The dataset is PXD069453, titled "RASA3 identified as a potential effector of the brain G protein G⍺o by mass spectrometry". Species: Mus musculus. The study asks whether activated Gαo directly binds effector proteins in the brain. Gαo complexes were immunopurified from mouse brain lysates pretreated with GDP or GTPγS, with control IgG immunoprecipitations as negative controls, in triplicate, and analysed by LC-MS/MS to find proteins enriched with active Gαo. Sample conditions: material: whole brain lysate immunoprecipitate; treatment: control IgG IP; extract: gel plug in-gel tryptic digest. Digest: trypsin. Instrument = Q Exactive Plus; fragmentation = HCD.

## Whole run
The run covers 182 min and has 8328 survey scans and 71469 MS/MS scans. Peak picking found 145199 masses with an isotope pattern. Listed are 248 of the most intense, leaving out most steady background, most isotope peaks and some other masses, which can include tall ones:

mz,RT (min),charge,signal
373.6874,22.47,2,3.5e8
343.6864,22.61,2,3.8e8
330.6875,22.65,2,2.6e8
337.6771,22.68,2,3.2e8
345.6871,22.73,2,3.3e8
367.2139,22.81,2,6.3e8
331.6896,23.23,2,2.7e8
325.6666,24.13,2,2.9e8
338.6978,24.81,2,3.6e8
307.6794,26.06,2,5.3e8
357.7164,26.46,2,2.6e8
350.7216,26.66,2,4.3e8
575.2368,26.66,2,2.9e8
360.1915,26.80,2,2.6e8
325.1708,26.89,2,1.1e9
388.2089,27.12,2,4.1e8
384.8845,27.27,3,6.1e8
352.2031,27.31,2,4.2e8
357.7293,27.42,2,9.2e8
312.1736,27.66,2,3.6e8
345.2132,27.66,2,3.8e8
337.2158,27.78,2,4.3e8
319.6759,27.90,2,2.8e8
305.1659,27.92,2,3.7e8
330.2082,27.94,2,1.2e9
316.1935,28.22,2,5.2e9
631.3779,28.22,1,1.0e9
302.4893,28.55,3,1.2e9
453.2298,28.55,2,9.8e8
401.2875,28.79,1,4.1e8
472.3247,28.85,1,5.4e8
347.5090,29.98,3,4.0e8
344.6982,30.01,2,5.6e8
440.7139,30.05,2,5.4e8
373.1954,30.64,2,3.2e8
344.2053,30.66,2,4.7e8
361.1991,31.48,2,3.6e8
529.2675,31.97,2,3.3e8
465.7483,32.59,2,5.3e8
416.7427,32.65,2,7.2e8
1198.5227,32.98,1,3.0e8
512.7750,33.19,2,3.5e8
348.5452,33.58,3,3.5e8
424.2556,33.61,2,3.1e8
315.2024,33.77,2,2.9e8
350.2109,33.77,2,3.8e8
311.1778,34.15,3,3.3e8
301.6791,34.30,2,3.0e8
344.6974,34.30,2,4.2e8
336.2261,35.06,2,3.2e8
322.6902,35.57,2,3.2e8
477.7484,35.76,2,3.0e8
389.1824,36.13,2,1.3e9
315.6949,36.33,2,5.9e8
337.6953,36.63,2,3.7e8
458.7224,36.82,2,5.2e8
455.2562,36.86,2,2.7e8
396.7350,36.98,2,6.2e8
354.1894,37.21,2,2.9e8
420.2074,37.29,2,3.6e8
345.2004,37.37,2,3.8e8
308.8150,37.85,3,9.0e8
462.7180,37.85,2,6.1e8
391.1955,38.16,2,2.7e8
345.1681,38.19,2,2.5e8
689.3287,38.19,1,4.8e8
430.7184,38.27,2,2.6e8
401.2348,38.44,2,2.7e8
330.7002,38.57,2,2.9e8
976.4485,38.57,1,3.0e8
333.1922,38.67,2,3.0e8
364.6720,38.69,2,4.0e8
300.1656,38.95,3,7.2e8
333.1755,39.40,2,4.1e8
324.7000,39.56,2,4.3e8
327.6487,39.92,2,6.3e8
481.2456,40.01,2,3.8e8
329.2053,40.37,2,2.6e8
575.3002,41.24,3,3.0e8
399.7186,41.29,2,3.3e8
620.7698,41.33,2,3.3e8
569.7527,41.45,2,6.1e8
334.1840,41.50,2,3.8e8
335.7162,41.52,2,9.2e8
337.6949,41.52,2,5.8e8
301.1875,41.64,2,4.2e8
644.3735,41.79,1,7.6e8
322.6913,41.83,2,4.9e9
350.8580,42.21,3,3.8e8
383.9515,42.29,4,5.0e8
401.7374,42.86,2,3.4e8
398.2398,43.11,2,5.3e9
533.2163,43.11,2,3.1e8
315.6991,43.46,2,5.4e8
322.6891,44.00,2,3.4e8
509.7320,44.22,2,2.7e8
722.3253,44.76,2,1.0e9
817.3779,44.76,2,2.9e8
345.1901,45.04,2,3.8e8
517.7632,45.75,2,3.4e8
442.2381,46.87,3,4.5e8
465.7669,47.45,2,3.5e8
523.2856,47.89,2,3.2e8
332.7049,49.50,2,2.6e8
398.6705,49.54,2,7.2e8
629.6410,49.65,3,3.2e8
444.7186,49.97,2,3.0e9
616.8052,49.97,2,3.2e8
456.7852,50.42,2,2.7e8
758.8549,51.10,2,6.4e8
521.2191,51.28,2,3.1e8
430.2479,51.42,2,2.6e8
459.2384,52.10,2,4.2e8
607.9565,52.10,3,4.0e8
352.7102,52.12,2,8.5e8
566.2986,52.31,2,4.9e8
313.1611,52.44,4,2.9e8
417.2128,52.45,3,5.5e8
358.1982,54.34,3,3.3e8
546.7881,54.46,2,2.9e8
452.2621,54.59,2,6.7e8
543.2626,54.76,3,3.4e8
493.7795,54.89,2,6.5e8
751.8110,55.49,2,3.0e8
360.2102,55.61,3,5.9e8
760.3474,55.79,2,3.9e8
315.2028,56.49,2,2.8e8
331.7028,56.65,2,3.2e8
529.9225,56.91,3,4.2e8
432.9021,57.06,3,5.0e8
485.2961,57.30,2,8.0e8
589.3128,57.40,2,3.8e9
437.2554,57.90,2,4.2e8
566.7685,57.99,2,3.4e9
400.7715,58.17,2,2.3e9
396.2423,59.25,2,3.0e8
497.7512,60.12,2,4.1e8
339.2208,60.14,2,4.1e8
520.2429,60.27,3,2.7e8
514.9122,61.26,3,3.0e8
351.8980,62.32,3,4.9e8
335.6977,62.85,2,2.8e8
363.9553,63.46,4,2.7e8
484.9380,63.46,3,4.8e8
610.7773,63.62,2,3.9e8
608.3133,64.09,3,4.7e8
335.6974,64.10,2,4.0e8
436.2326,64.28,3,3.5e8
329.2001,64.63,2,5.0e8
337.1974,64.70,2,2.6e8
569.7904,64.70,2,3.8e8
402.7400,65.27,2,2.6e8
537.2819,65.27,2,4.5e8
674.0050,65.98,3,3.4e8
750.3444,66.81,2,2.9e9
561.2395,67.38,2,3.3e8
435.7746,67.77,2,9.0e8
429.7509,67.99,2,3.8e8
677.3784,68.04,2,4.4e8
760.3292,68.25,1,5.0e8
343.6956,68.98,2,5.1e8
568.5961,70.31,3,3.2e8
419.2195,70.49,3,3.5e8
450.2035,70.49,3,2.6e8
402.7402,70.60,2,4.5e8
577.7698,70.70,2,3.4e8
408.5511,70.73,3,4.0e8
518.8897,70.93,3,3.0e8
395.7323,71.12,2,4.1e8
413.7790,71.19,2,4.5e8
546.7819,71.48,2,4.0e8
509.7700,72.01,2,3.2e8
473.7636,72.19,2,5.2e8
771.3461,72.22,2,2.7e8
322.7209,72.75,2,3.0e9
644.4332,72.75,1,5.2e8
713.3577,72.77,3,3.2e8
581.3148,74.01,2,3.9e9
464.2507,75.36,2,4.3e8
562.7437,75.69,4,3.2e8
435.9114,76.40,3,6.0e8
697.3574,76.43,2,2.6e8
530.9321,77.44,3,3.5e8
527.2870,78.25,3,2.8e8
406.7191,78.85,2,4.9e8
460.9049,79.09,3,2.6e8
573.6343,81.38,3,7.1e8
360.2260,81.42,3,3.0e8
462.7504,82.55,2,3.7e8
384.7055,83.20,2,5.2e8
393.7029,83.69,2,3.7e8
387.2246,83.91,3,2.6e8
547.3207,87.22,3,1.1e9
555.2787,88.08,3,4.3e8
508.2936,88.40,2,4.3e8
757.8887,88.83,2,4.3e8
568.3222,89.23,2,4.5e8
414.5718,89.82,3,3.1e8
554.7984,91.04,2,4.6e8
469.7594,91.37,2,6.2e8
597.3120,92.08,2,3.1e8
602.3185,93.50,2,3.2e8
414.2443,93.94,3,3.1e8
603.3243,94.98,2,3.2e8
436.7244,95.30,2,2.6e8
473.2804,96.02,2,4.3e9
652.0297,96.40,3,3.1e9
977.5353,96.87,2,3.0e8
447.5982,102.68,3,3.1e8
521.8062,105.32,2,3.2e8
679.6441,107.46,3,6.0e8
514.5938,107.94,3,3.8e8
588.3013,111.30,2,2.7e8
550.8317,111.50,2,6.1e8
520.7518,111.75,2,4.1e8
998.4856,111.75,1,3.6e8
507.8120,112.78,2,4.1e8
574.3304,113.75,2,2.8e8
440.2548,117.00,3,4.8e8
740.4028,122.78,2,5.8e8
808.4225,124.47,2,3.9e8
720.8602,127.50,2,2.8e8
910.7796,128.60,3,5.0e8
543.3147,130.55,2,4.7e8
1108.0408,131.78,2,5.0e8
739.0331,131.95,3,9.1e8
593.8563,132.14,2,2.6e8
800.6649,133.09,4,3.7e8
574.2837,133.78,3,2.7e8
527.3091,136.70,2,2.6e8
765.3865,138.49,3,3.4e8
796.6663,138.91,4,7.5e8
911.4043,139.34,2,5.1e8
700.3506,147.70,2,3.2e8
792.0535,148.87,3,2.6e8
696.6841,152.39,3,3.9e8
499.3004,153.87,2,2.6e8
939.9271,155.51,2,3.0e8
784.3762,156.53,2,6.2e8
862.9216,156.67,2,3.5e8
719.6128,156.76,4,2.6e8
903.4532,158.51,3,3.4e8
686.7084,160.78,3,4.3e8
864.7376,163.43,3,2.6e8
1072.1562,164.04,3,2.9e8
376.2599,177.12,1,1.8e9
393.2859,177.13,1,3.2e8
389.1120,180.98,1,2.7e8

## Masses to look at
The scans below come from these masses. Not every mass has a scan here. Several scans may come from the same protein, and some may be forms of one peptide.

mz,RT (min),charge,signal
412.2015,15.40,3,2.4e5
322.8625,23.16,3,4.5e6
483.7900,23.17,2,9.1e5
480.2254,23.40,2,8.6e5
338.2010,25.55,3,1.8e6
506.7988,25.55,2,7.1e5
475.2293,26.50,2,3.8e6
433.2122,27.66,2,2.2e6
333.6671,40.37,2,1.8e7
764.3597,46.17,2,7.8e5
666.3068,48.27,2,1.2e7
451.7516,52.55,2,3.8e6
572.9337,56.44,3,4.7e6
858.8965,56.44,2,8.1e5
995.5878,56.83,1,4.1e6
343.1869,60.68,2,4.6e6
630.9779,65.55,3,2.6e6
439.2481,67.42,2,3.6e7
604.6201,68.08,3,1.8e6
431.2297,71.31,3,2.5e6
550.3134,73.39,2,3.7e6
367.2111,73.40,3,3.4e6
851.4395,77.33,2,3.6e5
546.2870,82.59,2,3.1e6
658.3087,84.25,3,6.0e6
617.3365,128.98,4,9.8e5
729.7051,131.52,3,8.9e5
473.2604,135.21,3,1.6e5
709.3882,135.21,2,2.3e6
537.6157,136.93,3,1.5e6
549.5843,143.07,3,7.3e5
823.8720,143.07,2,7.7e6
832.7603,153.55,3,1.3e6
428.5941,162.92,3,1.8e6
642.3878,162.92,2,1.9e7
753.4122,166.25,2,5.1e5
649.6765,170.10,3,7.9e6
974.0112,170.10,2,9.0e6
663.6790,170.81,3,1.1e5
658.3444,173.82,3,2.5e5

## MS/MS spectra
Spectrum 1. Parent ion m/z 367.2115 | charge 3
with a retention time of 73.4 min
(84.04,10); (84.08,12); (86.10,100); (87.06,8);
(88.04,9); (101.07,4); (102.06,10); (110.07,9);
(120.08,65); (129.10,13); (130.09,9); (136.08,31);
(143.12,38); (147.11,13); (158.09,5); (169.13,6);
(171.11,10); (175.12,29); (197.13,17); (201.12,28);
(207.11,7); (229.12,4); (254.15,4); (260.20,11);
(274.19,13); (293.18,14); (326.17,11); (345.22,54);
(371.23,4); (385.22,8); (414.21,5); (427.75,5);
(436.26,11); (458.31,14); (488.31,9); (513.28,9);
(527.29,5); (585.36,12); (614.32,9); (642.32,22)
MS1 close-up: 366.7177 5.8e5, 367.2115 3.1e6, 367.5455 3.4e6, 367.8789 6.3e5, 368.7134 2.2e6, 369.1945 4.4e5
Proposed peptide: DLRQELAVR (confidence 99%)
From: Nuclear distribution protein nudE-like 1 (Ndel1, Q9ERR1)
Peaks accounted for:
* 84.04 = imm. E-H2O
* 86.10 = imm. L/I
* 88.04 = a1
* 101.07 = imm. Q
* 102.06 = imm. E
* 143.12 = int AV-CO
* 158.09 = y1-NH3
* 171.11 = int AV
* 175.12 = y1
* 201.12 = a2
* 229.12 = b2
* 274.19 = y2
* 345.22 = y3
* 385.22 = b3
* 414.21 = int RQE
* 427.75 = y7-NH3^2+
* 436.26 = y7^2+
* 458.31 = y4
* 513.28 = b4
* 527.29 = int LRQE
* 614.32 = a5
* 642.32 = b5

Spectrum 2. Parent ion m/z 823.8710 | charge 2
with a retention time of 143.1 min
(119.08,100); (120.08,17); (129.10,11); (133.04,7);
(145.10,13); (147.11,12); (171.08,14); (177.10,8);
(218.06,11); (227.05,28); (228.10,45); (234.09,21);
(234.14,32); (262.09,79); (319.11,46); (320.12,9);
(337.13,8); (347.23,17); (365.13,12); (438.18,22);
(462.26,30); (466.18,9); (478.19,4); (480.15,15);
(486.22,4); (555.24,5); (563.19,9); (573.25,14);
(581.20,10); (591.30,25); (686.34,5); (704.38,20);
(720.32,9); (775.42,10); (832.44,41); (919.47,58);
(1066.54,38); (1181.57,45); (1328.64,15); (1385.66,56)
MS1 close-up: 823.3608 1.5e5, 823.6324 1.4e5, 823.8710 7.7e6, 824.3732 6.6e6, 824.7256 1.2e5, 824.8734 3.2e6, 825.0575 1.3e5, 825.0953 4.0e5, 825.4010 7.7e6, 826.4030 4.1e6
Proposed peptide: TC[Carbamidomethyl]GFDFSGALEDISK (confidence 99%)
From: Aspartate aminotransferase, mitochondrial (Got2, P05202)
Peaks accounted for:
* 120.08 = imm. F
* 129.10 = y1-H2O
* 133.04 = imm. C(cam)
* 147.11 = y1
* 218.06 = int C[Carbamidomethyl]G
* 234.09 = a2
* 234.14 = y2
* 262.09 = b2
* 319.11 = b3
* 347.23 = y3
* 365.13 = int C[Carbamidomethyl]GF
* 438.18 = a4
* 462.26 = y4
* 466.18 = b4
* 480.15 = int C[Carbamidomethyl]GFD
* 563.19 = b5-H2O
* 581.20 = b5
* 591.30 = y5
* 704.38 = y6
* 775.42 = y7
* 832.44 = y8
* 919.47 = y9
* 1066.54 = y10
* 1181.57 = y11
* 1328.64 = y12
* 1385.66 = y13

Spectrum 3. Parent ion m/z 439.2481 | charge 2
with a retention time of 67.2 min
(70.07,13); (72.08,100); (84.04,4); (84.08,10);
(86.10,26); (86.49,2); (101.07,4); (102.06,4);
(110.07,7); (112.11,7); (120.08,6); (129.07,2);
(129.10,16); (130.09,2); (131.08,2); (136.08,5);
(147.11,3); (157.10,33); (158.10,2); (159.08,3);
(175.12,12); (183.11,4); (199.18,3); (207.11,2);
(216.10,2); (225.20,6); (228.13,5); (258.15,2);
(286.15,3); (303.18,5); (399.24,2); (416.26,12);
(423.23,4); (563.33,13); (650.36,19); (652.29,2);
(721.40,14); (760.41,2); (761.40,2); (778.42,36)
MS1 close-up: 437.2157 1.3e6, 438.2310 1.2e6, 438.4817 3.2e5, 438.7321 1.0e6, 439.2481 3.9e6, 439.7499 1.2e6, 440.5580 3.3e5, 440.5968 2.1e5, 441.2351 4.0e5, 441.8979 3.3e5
Proposed peptide: VGASFLQR (confidence 99%)
From: Aspartate aminotransferase, mitochondrial (Got2, P05202)
Peaks accounted for:
* 72.08 = imm. V
* 84.04 = imm. Q-NH3
* 86.10 = imm. L/I
* 101.07 = imm. Q
* 120.08 = imm. F
* 129.07 = int GA
* 129.10 = a2
* 131.08 = int AS-CO
* 157.10 = b2
* 159.08 = int AS
* 175.12 = y1
* 216.10 = int GAS
* 228.13 = b3
* 286.15 = y2-NH3
* 303.18 = y2
* 399.24 = y3-NH3
* 416.26 = y3
* 563.33 = y4
* 650.36 = y5
* 721.40 = y6
* 760.41 = y7-H2O
* 761.40 = y7-NH3
* 778.42 = y7

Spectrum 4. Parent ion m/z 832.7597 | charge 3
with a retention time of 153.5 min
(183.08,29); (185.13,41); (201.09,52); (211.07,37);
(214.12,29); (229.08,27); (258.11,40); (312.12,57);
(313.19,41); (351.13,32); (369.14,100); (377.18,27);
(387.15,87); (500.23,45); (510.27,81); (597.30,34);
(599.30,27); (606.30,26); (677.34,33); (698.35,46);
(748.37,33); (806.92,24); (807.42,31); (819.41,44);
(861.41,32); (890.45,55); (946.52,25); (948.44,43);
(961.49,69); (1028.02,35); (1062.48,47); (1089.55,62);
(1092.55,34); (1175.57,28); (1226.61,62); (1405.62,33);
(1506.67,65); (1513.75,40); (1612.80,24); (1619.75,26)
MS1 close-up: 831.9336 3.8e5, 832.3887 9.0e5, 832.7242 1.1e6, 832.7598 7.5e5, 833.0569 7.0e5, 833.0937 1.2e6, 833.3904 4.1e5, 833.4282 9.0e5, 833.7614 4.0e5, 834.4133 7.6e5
Proposed peptide: AIQEGANSIVSSLHQAAAAAAC[Carbamidomethyl]LSR (confidence 99%)
From: Adenomatous polyposis coli protein (Apc, Q61315)
Peaks accounted for:
* 185.13 = b2
* 214.12 = int AAA
* 258.11 = int EGA
* 313.19 = b3
* 606.30 = y5
* 677.34 = y6
* 748.37 = y7
* 806.92 = y16^2+
* 807.42 = y16^2+ iso1
* 819.41 = y8
* 890.45 = y9
* 961.49 = y10
* 1028.02 = y21^2+
* 1089.55 = y11
* 1092.55 = y22^2+
* 1226.61 = y12
* 1513.75 = y15
* 1612.80 = y16

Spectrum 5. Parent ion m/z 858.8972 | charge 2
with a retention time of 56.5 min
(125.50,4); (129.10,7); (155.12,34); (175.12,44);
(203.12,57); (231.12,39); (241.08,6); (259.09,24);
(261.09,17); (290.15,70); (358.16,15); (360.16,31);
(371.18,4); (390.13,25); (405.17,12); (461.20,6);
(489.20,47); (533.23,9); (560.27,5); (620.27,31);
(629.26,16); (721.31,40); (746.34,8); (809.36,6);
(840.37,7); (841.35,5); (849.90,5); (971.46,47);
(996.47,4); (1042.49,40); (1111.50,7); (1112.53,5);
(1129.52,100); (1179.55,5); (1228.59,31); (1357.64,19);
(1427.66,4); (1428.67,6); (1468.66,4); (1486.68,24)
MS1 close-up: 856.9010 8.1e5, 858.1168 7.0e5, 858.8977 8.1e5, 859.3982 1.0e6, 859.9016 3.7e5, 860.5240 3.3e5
Proposed peptide: VMEEVSAIHTSQDDR (confidence 99%)
From: Adenomatous polyposis coli protein (Apc, Q61315)
Peaks accounted for:
* 175.12 = y1
* 203.12 = a2
* 231.12 = b2
* 241.08 = int EE-H2O
* 259.09 = int EE
* 261.09 = int ME
* 290.15 = y2
* 358.16 = int EEV
* 360.16 = b3
* 390.13 = int MEE
* 405.17 = y3
* 461.20 = a4
* 489.20 = b4
* 533.23 = y4
* 620.27 = y5
* 721.31 = y6
* 746.34 = b7
* 809.36 = y14^2+
* 840.37 = y7-H2O
* 841.35 = y7-NH3
* 849.90 = precursor-H2O^2+
* 971.46 = y8
* 1042.49 = y9
* 1111.50 = y10-H2O
* 1129.52 = y10
* 1228.59 = y11
* 1357.64 = y12
* 1427.66 = b13
* 1428.67 = b13 iso1
* 1468.66 = y13-H2O
* 1486.68 = y13

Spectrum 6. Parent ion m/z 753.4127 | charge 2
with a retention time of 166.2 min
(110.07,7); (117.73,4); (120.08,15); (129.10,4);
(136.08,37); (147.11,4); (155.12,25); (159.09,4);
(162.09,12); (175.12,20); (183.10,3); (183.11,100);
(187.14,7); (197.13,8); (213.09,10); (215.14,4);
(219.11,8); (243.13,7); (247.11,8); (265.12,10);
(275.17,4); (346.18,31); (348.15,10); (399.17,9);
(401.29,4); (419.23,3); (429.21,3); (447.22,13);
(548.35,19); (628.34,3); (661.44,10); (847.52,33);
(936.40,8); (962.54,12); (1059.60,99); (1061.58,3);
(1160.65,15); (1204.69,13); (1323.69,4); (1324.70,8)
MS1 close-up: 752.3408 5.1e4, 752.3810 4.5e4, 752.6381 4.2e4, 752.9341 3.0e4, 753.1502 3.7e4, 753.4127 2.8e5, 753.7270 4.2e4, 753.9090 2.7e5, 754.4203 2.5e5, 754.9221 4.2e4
Proposed peptide: [Delta:H(2)C(2)]-VGYTPDWIFLLR (confidence 85%)
From: Clathrin heavy chain 1 (Cltc, Q68FD5)
Peaks accounted for:
* 120.08 = imm. F
* 136.08 = imm. Y
* 155.12 = a2
* 159.09 = imm. W
* 175.12 = y1
* 183.11 = b2
* 213.09 = int PD
* 247.11 = int YT-H2O
* 265.12 = int YT
* 346.18 = b3
* 399.17 = int PDW
* 401.29 = y3
* 419.23 = a4
* 429.21 = b4-H2O
* 447.22 = b4
* 548.35 = y4
* 661.44 = y5
* 847.52 = y6
* 962.54 = y7
* 1059.60 = y8
* 1160.65 = y9
* 1323.69 = y10

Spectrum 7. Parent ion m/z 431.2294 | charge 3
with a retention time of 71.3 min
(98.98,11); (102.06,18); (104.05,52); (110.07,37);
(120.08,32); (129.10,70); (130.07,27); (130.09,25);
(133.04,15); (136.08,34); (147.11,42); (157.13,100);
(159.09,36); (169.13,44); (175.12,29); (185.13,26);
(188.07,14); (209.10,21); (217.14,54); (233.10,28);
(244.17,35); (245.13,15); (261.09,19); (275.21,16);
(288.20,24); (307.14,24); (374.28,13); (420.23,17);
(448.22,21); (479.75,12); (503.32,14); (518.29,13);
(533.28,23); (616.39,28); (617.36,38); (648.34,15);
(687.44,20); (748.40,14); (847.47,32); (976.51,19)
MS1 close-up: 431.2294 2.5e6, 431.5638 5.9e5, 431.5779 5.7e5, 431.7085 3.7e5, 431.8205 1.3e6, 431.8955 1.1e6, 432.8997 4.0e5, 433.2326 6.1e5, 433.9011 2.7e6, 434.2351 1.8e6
Proposed peptide: ALMEC[Carbamidomethyl]ALEVKK (confidence 99%)
From: Adenomatous polyposis coli protein (Apc, Q61315)
Peaks accounted for:
* 102.06 = imm. E
* 104.05 = imm. M
* 129.10 = y1-H2O
* 130.09 = y1-NH3
* 133.04 = imm. C(cam)
* 147.11 = y1
* 157.13 = a2
* 185.13 = b2
* 275.21 = y2
* 374.28 = y3
* 479.75 = y8-H2O^2+
* 503.32 = y4
* 687.44 = y6
* 847.47 = y7
* 976.51 = y8

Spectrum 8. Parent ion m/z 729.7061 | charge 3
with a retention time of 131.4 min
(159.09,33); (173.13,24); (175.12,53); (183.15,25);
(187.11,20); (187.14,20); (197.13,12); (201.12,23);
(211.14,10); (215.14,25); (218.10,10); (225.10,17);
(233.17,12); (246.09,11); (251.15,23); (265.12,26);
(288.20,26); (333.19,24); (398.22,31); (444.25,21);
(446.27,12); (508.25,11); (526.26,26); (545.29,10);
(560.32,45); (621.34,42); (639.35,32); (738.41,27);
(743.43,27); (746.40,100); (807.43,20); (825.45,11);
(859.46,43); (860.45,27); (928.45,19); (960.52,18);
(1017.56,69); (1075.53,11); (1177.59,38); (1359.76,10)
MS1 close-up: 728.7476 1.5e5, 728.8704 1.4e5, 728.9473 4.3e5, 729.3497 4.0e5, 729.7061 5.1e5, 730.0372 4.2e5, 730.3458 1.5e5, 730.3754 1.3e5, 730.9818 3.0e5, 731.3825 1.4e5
Proposed peptide: SHSLTIVSNAC[Carbamidomethyl]GTLWNLSAR (confidence 99%)
From: Adenomatous polyposis coli protein (Apc, Q61315) (or a close relative)
Peaks accounted for:
* 159.09 = imm. W
* 173.13 = int SL-CO
* 175.12 = y1
* 187.11 = int VS
* 187.14 = int LT-CO
* 197.13 = int LT-H2O
* 201.12 = int SL
* 215.14 = int LT
* 225.10 = b2
* 333.19 = y3
* 446.27 = y4
* 508.25 = b5-H2O
* 526.26 = b5
* 560.32 = y5
* 621.34 = b6-H2O
* 639.35 = b6
* 738.41 = b7
* 746.40 = y6
* 807.43 = b8-H2O
* 825.45 = b8
* 960.52 = y8
* 1177.59 = y10

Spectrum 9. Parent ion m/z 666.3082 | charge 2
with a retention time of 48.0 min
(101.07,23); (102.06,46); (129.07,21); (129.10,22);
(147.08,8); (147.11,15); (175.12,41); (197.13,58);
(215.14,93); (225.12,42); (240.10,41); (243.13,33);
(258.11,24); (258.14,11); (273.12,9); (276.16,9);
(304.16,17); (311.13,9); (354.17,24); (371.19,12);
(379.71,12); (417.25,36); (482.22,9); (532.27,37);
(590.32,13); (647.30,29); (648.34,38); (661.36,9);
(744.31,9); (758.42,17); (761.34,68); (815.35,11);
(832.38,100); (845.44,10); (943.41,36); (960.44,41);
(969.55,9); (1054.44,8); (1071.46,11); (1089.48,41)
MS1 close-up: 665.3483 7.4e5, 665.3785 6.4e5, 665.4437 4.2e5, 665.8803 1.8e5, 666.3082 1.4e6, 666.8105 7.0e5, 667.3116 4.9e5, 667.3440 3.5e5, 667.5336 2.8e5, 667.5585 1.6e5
Proposed peptide: ELEQANDDLER (confidence 99%)
From: Nuclear distribution protein nudE-like 1 (Ndel1, Q9ERR1) (or a close relative)
Peaks accounted for:
* 101.07 = imm. Q
* 102.06 = a1
* 175.12 = y1
* 215.14 = a2
* 225.12 = b2-H2O
* 240.10 = int EQ-H2O
* 243.13 = b2
* 258.11 = int EQ
* 304.16 = y2
* 354.17 = b3-H2O
* 371.19 = int LEQ
* 417.25 = y3
* 482.22 = b4-H2O
* 532.27 = y4
* 647.30 = y5
* 744.31 = y6-NH3
* 761.34 = y6
* 815.35 = y7-NH3
* 832.38 = y7
* 943.41 = y8-NH3
* 960.44 = y8
* 1071.46 = y9-H2O
* 1089.48 = y9

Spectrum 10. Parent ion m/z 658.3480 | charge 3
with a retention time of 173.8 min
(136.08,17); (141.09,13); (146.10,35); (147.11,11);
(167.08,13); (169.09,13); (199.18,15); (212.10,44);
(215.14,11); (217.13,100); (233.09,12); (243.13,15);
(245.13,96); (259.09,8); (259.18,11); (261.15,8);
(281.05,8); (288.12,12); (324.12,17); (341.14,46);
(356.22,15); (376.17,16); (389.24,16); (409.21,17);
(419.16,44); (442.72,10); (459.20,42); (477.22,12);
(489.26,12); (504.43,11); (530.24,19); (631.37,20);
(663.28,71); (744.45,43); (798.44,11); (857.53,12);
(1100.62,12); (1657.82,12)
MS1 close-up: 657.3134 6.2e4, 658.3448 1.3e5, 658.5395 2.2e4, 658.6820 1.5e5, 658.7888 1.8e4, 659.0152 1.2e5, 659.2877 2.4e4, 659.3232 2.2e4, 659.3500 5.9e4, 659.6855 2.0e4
Proposed peptide: [Delta:H(2)C(2)]-AFMTADLPNELIELLEK (confidence 90%)
From: Clathrin heavy chain 1 (Cltc, Q68FD5)
Peaks accounted for:
* 147.11 = y1
* 212.10 = int PN
* 215.14 = int EL-CO
* 217.13 = a2
* 233.09 = int MT
* 243.13 = int EL
* 245.13 = b2
* 288.12 = int TAD
* 341.14 = int PNE
* 356.22 = int ELI
* 376.17 = b3
* 389.24 = y3
* 419.16 = int MTAD
* 459.20 = b4-H2O
* 477.22 = b4
* 530.24 = b5-H2O
* 631.37 = y5
* 663.28 = b6
* 744.45 = y6
* 857.53 = y7
* 1100.62 = y9

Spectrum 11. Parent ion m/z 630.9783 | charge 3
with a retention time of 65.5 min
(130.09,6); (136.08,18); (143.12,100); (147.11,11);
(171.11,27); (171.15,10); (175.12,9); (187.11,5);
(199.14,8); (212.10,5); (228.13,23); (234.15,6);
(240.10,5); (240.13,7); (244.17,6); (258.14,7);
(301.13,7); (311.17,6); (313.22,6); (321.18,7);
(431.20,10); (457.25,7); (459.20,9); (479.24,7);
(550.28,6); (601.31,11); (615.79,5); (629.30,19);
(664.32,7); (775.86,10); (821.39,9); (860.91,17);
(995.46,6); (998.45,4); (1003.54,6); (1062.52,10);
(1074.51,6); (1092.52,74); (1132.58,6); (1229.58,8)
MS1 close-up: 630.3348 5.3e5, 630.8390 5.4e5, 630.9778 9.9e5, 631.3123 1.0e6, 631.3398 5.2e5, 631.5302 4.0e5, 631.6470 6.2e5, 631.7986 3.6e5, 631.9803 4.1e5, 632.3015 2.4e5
Proposed peptide: GIGLSAYHPTTENAGTSSK (confidence 99%)
From: Adenomatous polyposis coli protein (Apc, Q61315)
Peaks accounted for:
* 130.09 = y1-NH3
* 136.08 = imm. Y
* 143.12 = a2
* 147.11 = y1
* 171.11 = b2
* 228.13 = b3
* 234.15 = y2
* 240.13 = int GLS-H2O
* 258.14 = int GLS
* 301.13 = int YH
* 321.18 = y3
* 459.20 = int SAYH
* 479.24 = y5
* 550.28 = y6
* 664.32 = y7
* 775.86 = y15^2+
* 860.91 = y17^2+
* 995.46 = y10
* 1074.51 = y11-H2O
* 1092.52 = y11
* 1229.58 = y12

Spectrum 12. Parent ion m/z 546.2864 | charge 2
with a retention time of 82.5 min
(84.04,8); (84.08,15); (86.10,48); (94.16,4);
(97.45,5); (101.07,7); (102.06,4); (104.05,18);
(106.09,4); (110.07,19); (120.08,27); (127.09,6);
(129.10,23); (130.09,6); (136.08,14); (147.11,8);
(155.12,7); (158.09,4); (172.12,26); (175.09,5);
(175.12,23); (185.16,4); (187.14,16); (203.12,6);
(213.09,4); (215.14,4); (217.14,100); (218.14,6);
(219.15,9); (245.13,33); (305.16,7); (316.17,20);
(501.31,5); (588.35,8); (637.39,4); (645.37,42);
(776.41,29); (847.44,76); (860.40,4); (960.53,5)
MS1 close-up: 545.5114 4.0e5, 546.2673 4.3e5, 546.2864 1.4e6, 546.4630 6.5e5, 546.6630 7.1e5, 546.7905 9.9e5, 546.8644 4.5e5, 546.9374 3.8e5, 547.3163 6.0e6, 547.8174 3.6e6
Proposed peptide: MIAMGSAAALR (confidence 99%)
From: Adenomatous polyposis coli protein (Apc, Q61315) (or a close relative)
Peaks accounted for:
* 86.10 = imm. L/I
* 104.05 = imm. M
* 158.09 = y1-NH3
* 175.12 = y1
* 217.14 = a2
* 245.13 = b2
* 316.17 = b3
* 501.31 = y5
* 588.35 = y6
* 645.37 = y7
* 776.41 = y8
* 847.44 = y9
* 960.53 = y10

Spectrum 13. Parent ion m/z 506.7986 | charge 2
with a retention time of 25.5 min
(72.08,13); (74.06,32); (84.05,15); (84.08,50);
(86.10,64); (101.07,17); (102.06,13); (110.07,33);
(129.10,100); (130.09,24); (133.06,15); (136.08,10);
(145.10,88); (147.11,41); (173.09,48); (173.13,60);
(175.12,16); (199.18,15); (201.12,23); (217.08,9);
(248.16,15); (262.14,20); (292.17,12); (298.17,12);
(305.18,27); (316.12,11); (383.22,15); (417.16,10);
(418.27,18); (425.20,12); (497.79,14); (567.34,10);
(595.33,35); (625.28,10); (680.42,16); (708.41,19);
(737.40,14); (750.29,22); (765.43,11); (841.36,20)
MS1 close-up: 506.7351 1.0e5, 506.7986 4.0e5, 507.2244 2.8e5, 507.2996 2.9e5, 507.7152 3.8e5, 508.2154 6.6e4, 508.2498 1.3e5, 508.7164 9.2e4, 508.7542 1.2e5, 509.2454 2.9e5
Proposed peptide: RLTSHLGTK (confidence 99%)
From: Adenomatous polyposis coli protein (Apc, Q61315)
Peaks accounted for:
* 74.06 = imm. T
* 84.08 = imm. K-NH3
* 86.10 = imm. L/I
* 110.07 = imm. H
* 129.10 = y1-H2O
* 130.09 = y1-NH3
* 147.11 = y1
* 201.12 = y4-NH3^2+
* 248.16 = y2
* 298.17 = b5^2+
* 305.18 = y3
* 383.22 = b7^2+
* 418.27 = y4
* 497.79 = precursor-H2O^2+
* 567.34 = a5
* 595.33 = b5
* 680.42 = a6
* 708.41 = b6
* 765.43 = b7

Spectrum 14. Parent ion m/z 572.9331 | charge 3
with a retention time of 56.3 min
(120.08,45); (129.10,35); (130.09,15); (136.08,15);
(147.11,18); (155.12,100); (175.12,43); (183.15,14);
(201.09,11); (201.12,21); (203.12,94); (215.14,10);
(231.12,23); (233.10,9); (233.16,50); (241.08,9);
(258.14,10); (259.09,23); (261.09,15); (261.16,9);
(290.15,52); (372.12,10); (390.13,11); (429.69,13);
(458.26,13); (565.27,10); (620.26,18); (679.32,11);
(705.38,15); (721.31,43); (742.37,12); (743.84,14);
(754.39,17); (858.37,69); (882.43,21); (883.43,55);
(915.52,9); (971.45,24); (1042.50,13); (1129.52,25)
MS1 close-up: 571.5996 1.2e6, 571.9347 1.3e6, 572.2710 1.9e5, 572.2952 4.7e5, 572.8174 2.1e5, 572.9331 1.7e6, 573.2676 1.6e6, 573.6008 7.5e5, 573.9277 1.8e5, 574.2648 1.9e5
Same neutral mass as scan 5, in a different charge state and at about the same time. The peaks in common include scan 5's b2, y1, y2, y5, y6, y8, y9 and y10.
Proposed peptide: VMEEVSAIHTSQDDR (confidence 99%)
From: Adenomatous polyposis coli protein (Apc, Q61315)
Peaks accounted for:
* 175.12 = y1
* 203.12 = a2
* 231.12 = b2
* 233.10 = int ME-CO
* 241.08 = int EE-H2O
* 258.14 = int VSA
* 259.09 = int EE
* 261.09 = int ME
* 290.15 = y2
* 372.12 = int MEE-H2O
* 390.13 = int MEE
* 429.69 = y7^2+
* 565.27 = y10^2+
* 620.26 = y5
* 679.32 = y12^2+
* 721.31 = y6
* 743.84 = y13^2+
* 858.37 = y7
* 971.45 = y8
* 1042.50 = y9
* 1129.52 = y10

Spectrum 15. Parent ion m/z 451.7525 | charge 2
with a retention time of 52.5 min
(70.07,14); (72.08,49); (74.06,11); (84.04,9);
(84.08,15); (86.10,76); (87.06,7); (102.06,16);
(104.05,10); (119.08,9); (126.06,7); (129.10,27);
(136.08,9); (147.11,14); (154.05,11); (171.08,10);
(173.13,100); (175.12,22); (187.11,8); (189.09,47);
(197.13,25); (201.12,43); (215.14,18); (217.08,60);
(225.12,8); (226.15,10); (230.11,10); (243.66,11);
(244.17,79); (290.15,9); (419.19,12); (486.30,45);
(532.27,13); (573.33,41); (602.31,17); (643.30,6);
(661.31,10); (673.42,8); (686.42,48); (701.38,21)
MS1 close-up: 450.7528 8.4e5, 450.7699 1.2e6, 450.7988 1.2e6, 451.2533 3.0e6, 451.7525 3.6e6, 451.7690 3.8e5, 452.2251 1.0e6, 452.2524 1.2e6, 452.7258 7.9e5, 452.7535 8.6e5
Proposed peptide: SELSPITR (confidence 98%)
From: Adenomatous polyposis coli protein (Apc, Q61315)
Peaks accounted for:
* 70.07 = imm. P
* 74.06 = imm. T
* 84.04 = imm. E-H2O
* 86.10 = imm. L/I
* 102.06 = imm. E
* 175.12 = y1
* 189.09 = a2
* 217.08 = b2
* 243.66 = y4^2+
* 486.30 = y4
* 573.33 = y5
* 686.42 = y6

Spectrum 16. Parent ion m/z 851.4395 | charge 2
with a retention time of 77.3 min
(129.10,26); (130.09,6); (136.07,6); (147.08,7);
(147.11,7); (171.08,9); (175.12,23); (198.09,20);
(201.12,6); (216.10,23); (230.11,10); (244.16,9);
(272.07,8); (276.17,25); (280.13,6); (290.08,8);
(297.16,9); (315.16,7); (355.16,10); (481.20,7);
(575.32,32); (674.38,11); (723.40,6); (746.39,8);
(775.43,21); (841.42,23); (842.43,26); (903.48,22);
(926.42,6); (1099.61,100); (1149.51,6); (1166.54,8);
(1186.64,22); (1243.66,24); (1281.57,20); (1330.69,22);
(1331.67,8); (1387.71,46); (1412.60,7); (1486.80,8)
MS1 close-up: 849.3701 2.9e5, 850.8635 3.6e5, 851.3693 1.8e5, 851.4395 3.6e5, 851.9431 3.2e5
Proposed peptide: QSVGSGSPVQTVGLETR (confidence 99%)
From: Adenomatous polyposis coli protein (Apc, Q61315)
Peaks accounted for:
* 175.12 = y1
* 198.09 = b2-H2O
* 201.12 = int TV
* 216.10 = b2
* 230.11 = int QT
* 276.17 = y2
* 297.16 = b3-H2O
* 315.16 = b3
* 355.16 = b4-NH3
* 575.32 = y5
* 674.38 = y6
* 775.43 = y7
* 842.43 = precursor-H2O^2+
* 903.48 = y8
* 1099.61 = y10
* 1186.64 = y11
* 1243.66 = y12
* 1330.69 = y13
* 1387.71 = y14
* 1486.80 = y15

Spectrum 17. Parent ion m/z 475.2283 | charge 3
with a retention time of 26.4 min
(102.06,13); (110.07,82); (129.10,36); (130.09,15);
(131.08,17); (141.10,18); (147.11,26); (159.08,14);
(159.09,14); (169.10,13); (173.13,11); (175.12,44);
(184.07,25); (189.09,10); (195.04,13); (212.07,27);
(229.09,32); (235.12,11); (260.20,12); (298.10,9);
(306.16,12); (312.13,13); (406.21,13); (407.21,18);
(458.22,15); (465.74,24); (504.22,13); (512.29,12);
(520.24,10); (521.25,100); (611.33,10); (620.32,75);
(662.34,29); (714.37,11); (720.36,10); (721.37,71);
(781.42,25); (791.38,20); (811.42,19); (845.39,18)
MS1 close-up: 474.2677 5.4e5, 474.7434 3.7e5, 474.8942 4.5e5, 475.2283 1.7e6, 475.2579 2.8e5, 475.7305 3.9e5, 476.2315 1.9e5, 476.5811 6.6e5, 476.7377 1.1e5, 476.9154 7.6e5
Proposed peptide: HC[Carbamidomethyl]VQTWHAQQK picked at isotope +1 (confidence 35%)
From: Rho guanine nucleotide exchange factor 17 (Arhgef17, Q80U35), if the peptide is right
Peaks accounted for:
* 110.07 = imm. H
* 129.10 = y1-H2O
* 130.09 = y1-NH3
* 147.11 = y1
* 159.09 = imm. W
* 298.10 = b2
* 306.16 = y5^2+
* 611.33 = y5

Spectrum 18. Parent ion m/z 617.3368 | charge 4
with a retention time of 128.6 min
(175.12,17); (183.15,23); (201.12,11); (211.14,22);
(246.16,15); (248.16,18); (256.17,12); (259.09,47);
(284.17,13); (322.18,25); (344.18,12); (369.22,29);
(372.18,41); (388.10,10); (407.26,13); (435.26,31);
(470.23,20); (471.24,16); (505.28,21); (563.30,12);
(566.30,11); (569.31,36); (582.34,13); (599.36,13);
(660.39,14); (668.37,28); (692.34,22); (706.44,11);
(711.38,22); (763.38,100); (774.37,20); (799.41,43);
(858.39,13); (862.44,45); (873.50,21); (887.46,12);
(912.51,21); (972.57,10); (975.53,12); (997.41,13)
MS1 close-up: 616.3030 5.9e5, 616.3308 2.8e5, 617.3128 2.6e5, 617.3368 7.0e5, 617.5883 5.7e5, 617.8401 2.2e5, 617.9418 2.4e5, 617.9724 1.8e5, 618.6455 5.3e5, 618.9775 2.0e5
Proposed peptide: no reliable match

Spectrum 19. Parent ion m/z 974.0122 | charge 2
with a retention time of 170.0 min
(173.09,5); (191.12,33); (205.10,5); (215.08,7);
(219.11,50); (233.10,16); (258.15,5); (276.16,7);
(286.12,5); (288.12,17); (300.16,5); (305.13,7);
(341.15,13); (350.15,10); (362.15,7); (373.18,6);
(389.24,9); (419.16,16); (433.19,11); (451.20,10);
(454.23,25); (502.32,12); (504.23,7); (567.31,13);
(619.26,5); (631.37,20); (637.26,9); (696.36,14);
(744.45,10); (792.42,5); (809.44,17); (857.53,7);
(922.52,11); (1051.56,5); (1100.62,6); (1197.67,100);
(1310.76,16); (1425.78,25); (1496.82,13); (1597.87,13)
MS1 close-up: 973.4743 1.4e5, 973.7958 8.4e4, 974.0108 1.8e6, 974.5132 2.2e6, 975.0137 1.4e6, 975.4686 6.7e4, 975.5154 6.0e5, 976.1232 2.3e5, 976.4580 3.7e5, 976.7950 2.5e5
Relative to scan 10, the neutral mass is about 26.01 Da lighter. Shared peaks include that scan's y3, y5, y6, y7 and y9. Shifted by that mass: that scan's b2 to 219.11, b3 to 350.15, b4 to 451.20, b6 to 637.26.
Proposed peptide: AFMTADLPNELIELLEK (confidence 99%)
From: Clathrin heavy chain 1 (Cltc, Q68FD5)
Peaks accounted for:
* 173.09 = int TA
* 191.12 = a2
* 205.10 = int MT-CO
* 215.08 = int MT-H2O
* 219.11 = b2
* 233.10 = int MT
* 258.15 = y2-H2O
* 276.16 = y2
* 288.12 = int TAD
* 300.16 = int ADL
* 341.15 = int PNE
* 350.15 = b3
* 389.24 = y3
* 419.16 = int MTAD
* 433.19 = b4-H2O
* 451.20 = b4
* 454.23 = int LPNE
* 502.32 = y4
* 504.23 = b5-H2O
* 567.31 = int PNELI
* 619.26 = b6-H2O
* 631.37 = y5
* 637.26 = b6
* 696.36 = int PNELIE
* 744.45 = y6
* 857.53 = y7
* 1100.62 = y9
* 1197.67 = y10
* 1310.76 = y11
* 1425.78 = y12
* 1496.82 = y13
* 1597.87 = y14

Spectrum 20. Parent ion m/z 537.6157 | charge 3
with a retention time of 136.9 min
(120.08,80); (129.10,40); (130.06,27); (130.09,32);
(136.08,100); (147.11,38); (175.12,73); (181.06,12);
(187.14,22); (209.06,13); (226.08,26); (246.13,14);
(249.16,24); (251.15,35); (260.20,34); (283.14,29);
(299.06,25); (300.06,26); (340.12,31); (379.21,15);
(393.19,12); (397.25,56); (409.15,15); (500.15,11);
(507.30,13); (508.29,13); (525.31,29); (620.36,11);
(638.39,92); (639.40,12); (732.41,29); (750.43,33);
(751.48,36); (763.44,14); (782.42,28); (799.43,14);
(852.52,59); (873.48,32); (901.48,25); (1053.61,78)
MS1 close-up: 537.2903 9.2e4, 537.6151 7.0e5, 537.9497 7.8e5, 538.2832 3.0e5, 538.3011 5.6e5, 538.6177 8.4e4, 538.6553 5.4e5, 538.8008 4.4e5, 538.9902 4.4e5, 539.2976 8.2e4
Proposed peptide: ENNC[Carbamidomethyl]LQTLLQHLK (confidence 99%)
From: Adenomatous polyposis coli protein (Apc, Q61315)
Peaks accounted for:
* 129.10 = y1-H2O
* 130.09 = y1-NH3
* 147.11 = y1
* 226.08 = b2-H2O
* 260.20 = y2
* 340.12 = b3-H2O
* 379.21 = int LQH
* 397.25 = y3
* 500.15 = b4-H2O
* 507.30 = y4-H2O
* 508.29 = y4-NH3
* 525.31 = y4
* 638.39 = y5
* 751.48 = y6
* 852.52 = y7

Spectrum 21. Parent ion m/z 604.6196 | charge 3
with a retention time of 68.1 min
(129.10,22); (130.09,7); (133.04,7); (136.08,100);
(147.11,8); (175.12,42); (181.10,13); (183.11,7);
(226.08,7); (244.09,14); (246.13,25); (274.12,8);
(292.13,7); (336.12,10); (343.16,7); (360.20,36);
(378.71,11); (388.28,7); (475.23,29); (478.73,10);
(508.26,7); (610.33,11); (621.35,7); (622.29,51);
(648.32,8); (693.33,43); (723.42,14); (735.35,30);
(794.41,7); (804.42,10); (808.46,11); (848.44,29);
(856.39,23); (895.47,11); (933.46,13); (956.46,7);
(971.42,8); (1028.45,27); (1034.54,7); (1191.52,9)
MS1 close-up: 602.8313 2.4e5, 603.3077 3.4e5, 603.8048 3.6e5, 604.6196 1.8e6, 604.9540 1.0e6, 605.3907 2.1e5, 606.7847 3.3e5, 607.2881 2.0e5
Proposed peptide: HKQNLYGDYAFDANR (confidence 99%)
From: Adenomatous polyposis coli protein (Apc, Q61315)
Peaks accounted for:
* 136.08 = imm. Y
* 175.12 = y1
* 336.12 = int YGD
* 360.20 = y3
* 475.23 = y4
* 478.73 = b8^2+
* 508.26 = b4
* 621.35 = b5
* 622.29 = y5
* 693.33 = y6
* 856.39 = y7
* 956.46 = b8
* 971.42 = y8
* 1028.45 = y9

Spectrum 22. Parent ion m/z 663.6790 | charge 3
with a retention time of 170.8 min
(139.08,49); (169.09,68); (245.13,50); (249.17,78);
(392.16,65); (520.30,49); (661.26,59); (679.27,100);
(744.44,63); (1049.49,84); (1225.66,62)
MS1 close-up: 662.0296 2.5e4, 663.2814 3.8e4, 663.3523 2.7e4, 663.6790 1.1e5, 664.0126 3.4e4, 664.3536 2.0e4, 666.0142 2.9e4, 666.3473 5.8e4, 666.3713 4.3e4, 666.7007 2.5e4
Proposed peptide: [Delta:H(2)C(2)]-AFM[Oxidation]TADLPNELIELLEK (confidence 40%)
From: Clathrin heavy chain 1 (Cltc, Q68FD5), if the peptide is right
Peaks accounted for:
* 245.13 = b2
* 392.16 = b3
* 661.26 = b6-H2O
* 679.27 = b6
* 744.44 = y6

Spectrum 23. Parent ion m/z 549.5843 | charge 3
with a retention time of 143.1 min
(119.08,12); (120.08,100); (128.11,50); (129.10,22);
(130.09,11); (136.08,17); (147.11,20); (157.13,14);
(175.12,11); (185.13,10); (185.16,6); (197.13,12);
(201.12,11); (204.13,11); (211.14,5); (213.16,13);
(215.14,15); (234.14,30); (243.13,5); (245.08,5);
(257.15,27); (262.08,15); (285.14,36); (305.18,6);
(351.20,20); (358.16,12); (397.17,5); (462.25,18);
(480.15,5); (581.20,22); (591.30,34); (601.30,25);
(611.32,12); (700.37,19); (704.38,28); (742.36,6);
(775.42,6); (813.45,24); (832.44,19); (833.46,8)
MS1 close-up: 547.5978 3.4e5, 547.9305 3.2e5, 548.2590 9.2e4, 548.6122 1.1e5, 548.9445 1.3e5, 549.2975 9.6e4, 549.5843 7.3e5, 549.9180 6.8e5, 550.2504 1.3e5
Same neutral mass as scan 2, at another charge and at about the same time. Shared peaks include that scan's b5, y1, y2, y4, y5, y6, y7 and y8.
Proposed peptide: TC[Carbamidomethyl]GFDFSGALEDISK (confidence 99%)
From: Aspartate aminotransferase, mitochondrial (Got2, P05202)
Peaks accounted for:
* 120.08 = imm. F
* 129.10 = y1-H2O
* 130.09 = y1-NH3
* 147.11 = y1
* 157.13 = int AL-CO
* 185.13 = int AL
* 201.12 = int IS
* 215.14 = int LE-CO
* 234.14 = y2
* 243.13 = int LE
* 245.08 = int ED
* 262.08 = b2
* 358.16 = int LED
* 462.25 = y4
* 480.15 = int C[Carbamidomethyl]GFD
* 581.20 = b5
* 591.30 = y5
* 704.38 = y6
* 775.42 = y7
* 832.44 = y8

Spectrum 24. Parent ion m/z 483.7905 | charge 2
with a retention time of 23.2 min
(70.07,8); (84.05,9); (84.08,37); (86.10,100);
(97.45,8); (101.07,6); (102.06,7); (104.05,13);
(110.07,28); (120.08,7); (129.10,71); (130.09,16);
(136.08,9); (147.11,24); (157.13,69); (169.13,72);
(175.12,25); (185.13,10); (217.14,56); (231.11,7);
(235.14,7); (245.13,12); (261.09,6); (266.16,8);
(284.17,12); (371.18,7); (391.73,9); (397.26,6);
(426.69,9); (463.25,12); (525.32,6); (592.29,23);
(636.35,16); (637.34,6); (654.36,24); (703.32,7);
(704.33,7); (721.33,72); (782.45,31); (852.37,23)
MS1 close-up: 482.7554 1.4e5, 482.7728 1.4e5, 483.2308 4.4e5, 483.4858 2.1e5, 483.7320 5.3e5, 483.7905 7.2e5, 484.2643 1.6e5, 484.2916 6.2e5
Proposed peptide: AIKEQLHK (confidence 99%)
From: Nuclear distribution protein nudE-like 1 (Ndel1, Q9ERR1)
Peaks accounted for:
* 84.05 = imm. E-H2O
* 84.08 = imm. K-NH3
* 86.10 = imm. L/I
* 101.07 = imm. Q
* 102.06 = imm. E
* 110.07 = imm. H
* 129.10 = y1-H2O
* 130.09 = y1-NH3
* 147.11 = y1
* 157.13 = a2
* 185.13 = b2
* 266.16 = y2-H2O
* 284.17 = y2
* 391.73 = y6^2+
* 397.26 = y3
* 525.32 = y4
* 636.35 = y5-H2O
* 654.36 = y5
* 782.45 = y6

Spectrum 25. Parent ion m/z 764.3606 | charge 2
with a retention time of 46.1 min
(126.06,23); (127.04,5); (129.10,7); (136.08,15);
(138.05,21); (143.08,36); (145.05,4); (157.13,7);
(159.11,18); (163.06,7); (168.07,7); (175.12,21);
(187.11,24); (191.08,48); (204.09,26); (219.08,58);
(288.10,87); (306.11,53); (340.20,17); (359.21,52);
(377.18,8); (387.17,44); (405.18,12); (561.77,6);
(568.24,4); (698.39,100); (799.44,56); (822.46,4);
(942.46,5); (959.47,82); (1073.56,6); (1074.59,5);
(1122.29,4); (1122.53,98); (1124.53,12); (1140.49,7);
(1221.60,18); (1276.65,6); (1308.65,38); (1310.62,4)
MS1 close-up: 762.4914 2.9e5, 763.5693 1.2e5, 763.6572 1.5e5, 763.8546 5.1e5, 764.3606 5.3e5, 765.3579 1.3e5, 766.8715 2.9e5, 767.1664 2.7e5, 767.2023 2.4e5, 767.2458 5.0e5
Proposed peptide: unknown

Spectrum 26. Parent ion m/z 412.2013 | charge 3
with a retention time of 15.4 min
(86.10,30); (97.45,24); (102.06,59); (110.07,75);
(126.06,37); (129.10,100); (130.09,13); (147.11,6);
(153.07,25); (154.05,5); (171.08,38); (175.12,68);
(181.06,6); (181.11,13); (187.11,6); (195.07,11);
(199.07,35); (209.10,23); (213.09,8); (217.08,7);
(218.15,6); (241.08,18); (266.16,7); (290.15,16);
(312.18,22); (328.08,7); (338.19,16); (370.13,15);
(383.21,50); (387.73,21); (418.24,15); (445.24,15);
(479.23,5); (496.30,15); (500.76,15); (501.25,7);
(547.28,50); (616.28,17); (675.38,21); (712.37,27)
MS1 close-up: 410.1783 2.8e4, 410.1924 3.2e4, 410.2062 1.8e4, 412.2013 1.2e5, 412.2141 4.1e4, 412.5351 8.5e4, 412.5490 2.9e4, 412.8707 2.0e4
Proposed peptide: ESEDVKEKDR (confidence 99%)
From: A-kinase anchor protein 12 (Akap12, Q9WTQ5)
Peaks accounted for:
* 102.06 = a1
* 175.12 = y1
* 199.07 = b2-H2O
* 217.08 = b2
* 290.15 = y2
* 338.19 = y5^2+
* 387.73 = y6^2+
* 418.24 = y3
* 445.24 = y7^2+
* 500.76 = y8-H2O^2+
* 501.25 = y8-NH3^2+
* 547.28 = y4
* 675.38 = y5

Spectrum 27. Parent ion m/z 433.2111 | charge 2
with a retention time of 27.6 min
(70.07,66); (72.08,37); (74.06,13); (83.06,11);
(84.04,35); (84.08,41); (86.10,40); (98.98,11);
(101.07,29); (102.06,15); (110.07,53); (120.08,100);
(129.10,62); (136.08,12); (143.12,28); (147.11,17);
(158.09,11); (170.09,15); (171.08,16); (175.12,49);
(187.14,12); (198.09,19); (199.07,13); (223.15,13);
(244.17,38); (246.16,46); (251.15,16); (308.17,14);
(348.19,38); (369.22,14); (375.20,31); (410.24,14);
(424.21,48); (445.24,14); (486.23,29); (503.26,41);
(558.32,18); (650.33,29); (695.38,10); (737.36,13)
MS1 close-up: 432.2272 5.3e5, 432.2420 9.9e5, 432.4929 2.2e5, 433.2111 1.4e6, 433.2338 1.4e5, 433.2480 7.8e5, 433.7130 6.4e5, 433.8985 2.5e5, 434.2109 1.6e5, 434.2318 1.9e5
Proposed peptide: QSFQEAR (confidence 99%)
From: Nuclear distribution protein nudE-like 1 (Ndel1, Q9ERR1)
Peaks accounted for:
* 84.04 = imm. E-H2O
* 101.07 = a1
* 102.06 = imm. E
* 120.08 = imm. F
* 158.09 = y1-NH3
* 175.12 = y1
* 198.09 = b2-H2O
* 199.07 = b2-NH3
* 246.16 = y2
* 375.20 = y3
* 424.21 = precursor-H2O^2+
* 486.23 = y4-NH3
* 503.26 = y4
* 650.33 = y5
* 737.36 = y6

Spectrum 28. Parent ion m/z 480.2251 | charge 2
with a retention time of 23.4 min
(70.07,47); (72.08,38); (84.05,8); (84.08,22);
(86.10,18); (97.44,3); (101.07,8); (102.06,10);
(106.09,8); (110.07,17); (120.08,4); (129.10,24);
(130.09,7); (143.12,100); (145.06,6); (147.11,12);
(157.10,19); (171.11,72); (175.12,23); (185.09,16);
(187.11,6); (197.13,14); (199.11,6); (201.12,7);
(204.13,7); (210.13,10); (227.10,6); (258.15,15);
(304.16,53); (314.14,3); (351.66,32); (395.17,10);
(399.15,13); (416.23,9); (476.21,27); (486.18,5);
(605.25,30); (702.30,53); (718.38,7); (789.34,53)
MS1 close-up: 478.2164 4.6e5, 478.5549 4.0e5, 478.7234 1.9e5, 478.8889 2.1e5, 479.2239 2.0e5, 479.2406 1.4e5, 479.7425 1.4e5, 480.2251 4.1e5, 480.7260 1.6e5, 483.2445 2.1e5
Proposed peptide: AVSPEGDER (confidence 99%)
From: Rho GTPase-activating protein 32 (Arhgap32, Q811P8)
Peaks accounted for:
* 70.07 = imm. P
* 72.08 = imm. V
* 84.05 = imm. E-H2O
* 102.06 = imm. E
* 143.12 = a2
* 157.10 = int SP-CO
* 171.11 = b2
* 175.12 = y1
* 185.09 = int SP
* 187.11 = int VS
* 199.11 = int PE-CO
* 227.10 = int PE
* 258.15 = b3
* 304.16 = y2
* 314.14 = int SPE
* 351.66 = y6^2+
* 395.17 = y7^2+
* 399.15 = int PEGD
* 476.21 = y4
* 605.25 = y5
* 702.30 = y6
* 789.34 = y7

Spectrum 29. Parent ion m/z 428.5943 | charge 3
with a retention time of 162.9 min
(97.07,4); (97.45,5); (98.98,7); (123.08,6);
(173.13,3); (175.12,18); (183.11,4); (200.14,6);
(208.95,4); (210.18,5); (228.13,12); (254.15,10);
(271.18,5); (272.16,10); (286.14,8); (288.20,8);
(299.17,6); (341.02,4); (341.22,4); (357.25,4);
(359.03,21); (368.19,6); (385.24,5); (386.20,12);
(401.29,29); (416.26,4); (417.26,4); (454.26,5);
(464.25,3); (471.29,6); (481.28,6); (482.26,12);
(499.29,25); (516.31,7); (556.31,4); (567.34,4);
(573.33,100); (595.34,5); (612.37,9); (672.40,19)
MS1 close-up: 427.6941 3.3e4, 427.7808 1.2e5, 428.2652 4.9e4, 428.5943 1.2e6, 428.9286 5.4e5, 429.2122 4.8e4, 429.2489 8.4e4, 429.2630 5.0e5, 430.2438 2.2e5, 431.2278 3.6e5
Proposed peptide: ISALNIVGDLLR (confidence 99%)
From: Nuclear distribution protein nudE-like 1 (Ndel1, Q9ERR1) (or a close relative)
Peaks accounted for:
* 173.13 = a2
* 175.12 = y1
* 183.11 = b2-H2O
* 200.14 = int LN-CO
* 228.13 = int LN
* 254.15 = b3-H2O
* 271.18 = y2-NH3
* 272.16 = b3
* 286.14 = int GDL
* 288.20 = y2
* 299.17 = int ALN
* 341.22 = int LNI
* 357.25 = a4
* 385.24 = b4
* 386.20 = int SALN
* 401.29 = y3
* 471.29 = a5
* 481.28 = b5-H2O
* 482.26 = b5-NH3
* 499.29 = b5
* 516.31 = y4
* 556.31 = y5-NH3
* 573.33 = y5
* 595.34 = b6-NH3
* 612.37 = b6
* 672.40 = y6

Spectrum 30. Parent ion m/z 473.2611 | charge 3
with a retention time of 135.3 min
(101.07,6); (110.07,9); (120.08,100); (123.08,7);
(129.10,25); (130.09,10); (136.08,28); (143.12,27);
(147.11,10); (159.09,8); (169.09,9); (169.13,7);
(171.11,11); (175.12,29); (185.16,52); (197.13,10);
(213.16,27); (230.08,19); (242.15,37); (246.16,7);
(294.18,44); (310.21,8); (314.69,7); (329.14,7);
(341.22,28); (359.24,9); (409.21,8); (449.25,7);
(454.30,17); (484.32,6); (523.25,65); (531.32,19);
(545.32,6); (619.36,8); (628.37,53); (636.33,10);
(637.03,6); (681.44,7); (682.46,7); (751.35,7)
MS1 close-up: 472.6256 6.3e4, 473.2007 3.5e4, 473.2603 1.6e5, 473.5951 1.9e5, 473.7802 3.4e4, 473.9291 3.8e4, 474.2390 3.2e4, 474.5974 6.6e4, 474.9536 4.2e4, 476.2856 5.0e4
Proposed peptide: GALVIVNDLGGDFK (confidence 99%)
From: Peroxisomal multifunctional enzyme type 2 (Hsd17b4, P51660)
Peaks accounted for:
* 101.07 = a2
* 120.08 = imm. F
* 129.10 = y1-H2O
* 130.09 = y1-NH3
* 143.12 = int LG-CO
* 147.11 = y1
* 171.11 = int LG
* 185.16 = int LV-CO
* 213.16 = int LV
* 230.08 = int ND
* 242.15 = b3
* 294.18 = y2
* 329.14 = int VND
* 341.22 = b4
* 409.21 = y3
* 454.30 = b5
* 523.25 = y5
* 636.33 = y6
* 751.35 = y7

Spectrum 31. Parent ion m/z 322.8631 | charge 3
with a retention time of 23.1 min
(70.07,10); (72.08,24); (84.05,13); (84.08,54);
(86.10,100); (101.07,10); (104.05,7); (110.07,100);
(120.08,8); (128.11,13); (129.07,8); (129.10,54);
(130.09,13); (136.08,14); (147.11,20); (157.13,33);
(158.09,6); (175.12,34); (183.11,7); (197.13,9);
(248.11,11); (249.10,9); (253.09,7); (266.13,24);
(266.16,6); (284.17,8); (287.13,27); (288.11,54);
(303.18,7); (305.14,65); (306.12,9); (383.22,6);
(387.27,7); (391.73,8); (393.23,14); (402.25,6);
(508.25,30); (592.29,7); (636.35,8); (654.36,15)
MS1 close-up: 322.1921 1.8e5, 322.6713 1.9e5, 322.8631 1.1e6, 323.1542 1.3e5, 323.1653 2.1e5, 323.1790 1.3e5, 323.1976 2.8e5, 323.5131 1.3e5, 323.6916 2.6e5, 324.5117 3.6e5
The same neutral mass as scan 24, at another charge and at about the same time. Shared peaks include that scan's y1, y2, y5 and y6^2+.
Proposed peptide: AIKEQLHK (confidence 99%)
From: Nuclear distribution protein nudE-like 1 (Ndel1, Q9ERR1)
Peaks accounted for:
* 84.05 = imm. E-H2O
* 84.08 = imm. K-NH3
* 86.10 = imm. L/I
* 101.07 = imm. Q
* 110.07 = imm. H
* 129.10 = y1-H2O
* 130.09 = y1-NH3
* 147.11 = y1
* 157.13 = a2
* 266.16 = y2-H2O
* 284.17 = y2
* 383.22 = y6-NH3^2+
* 391.73 = y6^2+
* 508.25 = int EQLH
* 636.35 = y5-H2O
* 654.36 = y5

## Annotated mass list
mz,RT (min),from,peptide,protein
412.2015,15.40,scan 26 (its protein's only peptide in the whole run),ESEDVKEKDR,Akap12 (rests on one peptide)
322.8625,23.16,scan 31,AIKEQLHK,Ndel1
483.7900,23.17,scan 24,AIKEQLHK,Ndel1
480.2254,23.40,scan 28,AVSPEGDER,Arhgap32
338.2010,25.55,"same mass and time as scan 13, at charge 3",RLTSHLGTK,Apc
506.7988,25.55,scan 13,RLTSHLGTK,Apc
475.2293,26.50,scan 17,HC[Carbamidomethyl]VQTWHAQQK picked at isotope +1 (only a guess),"Arhgef17, if the peptide is right"
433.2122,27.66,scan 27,QSFQEAR,Ndel1
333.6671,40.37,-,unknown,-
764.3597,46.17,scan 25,unknown,-
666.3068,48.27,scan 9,ELEQANDDLER,Ndel1 (or a close relative)
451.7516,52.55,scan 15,SELSPITR,Apc
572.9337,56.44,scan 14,VMEEVSAIHTSQDDR,Apc
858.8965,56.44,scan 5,VMEEVSAIHTSQDDR,Apc
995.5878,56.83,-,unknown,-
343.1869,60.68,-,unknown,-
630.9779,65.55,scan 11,GIGLSAYHPTTENAGTSSK,Apc
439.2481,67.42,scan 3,VGASFLQR,Got2
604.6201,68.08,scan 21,HKQNLYGDYAFDANR,Apc
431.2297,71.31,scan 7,ALMEC[Carbamidomethyl]ALEVKK,Apc
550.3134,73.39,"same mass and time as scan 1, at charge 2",DLRQELAVR,Ndel1
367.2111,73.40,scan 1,DLRQELAVR,Ndel1
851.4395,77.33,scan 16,QSVGSGSPVQTVGLETR,Apc
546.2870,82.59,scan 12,MIAMGSAAALR,Apc (or a close relative)
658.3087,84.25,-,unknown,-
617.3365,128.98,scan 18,unknown,-
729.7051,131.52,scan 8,SHSLTIVSNAC[Carbamidomethyl]GTLWNLSAR,Apc (or a close relative)
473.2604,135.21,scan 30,GALVIVNDLGGDFK,Hsd17b4
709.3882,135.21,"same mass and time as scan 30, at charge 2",GALVIVNDLGGDFK,Hsd17b4
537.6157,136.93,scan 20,ENNC[Carbamidomethyl]LQTLLQHLK,Apc
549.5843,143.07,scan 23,TC[Carbamidomethyl]GFDFSGALEDISK,Got2
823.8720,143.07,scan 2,TC[Carbamidomethyl]GFDFSGALEDISK,Got2
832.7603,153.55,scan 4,AIQEGANSIVSSLHQAAAAAAC[Carbamidomethyl]LSR,Apc
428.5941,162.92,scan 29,ISALNIVGDLLR,Ndel1 (or a close relative)
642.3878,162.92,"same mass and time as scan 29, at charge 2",ISALNIVGDLLR,Ndel1 (or a close relative)
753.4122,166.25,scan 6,[Delta:H(2)C(2)]-VGYTPDWIFLLR,Cltc
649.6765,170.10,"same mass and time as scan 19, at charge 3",AFMTADLPNELIELLEK,Cltc
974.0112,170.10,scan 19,AFMTADLPNELIELLEK,Cltc
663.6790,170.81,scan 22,[Delta:H(2)C(2)]-AFM[Oxidation]TADLPNELIELLEK (only a guess),"Cltc, if the peptide is right"
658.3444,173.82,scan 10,[Delta:H(2)C(2)]-AFMTADLPNELIELLEK,Cltc

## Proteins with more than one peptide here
- Scans 1, 9, 24, 27, 29 and 31: 5 peptides of Nuclear distribution protein nudE-like 1 (Ndel1, Q9ERR1). These scans cover residues 28-34, 106-113, 117-127, 176-184 and 250-261 of its 345 residues. 2 of the peptides could also come from a close relative.
- Scans 2, 3 and 23: 2 peptides of Aspartate aminotransferase, mitochondrial (Got2, P05202). These scans cover residues 140-147 and 186-200 of its 430 residues.
- Scans 4, 5, 7, 8, 11, 12, 13, 14, 15, 16, 20 and 21: 11 peptides of Adenomatous polyposis coli protein (Apc, Q61315). These scans cover residues 301-309, 569-579, 656-688, 715-725, 789-803, 855-873, 888-902, 2102-2126, 2280-2287 and 2707-2723 of its 2845 residues. 2 of the peptides could also come from a close relative.
- Scans 6, 10 and 19: 2 peptides of Clathrin heavy chain 1 (Cltc, Q68FD5). These scans cover residues 508-519 and 994-1010 of its 1675 residues. Scan 22 may belong here too.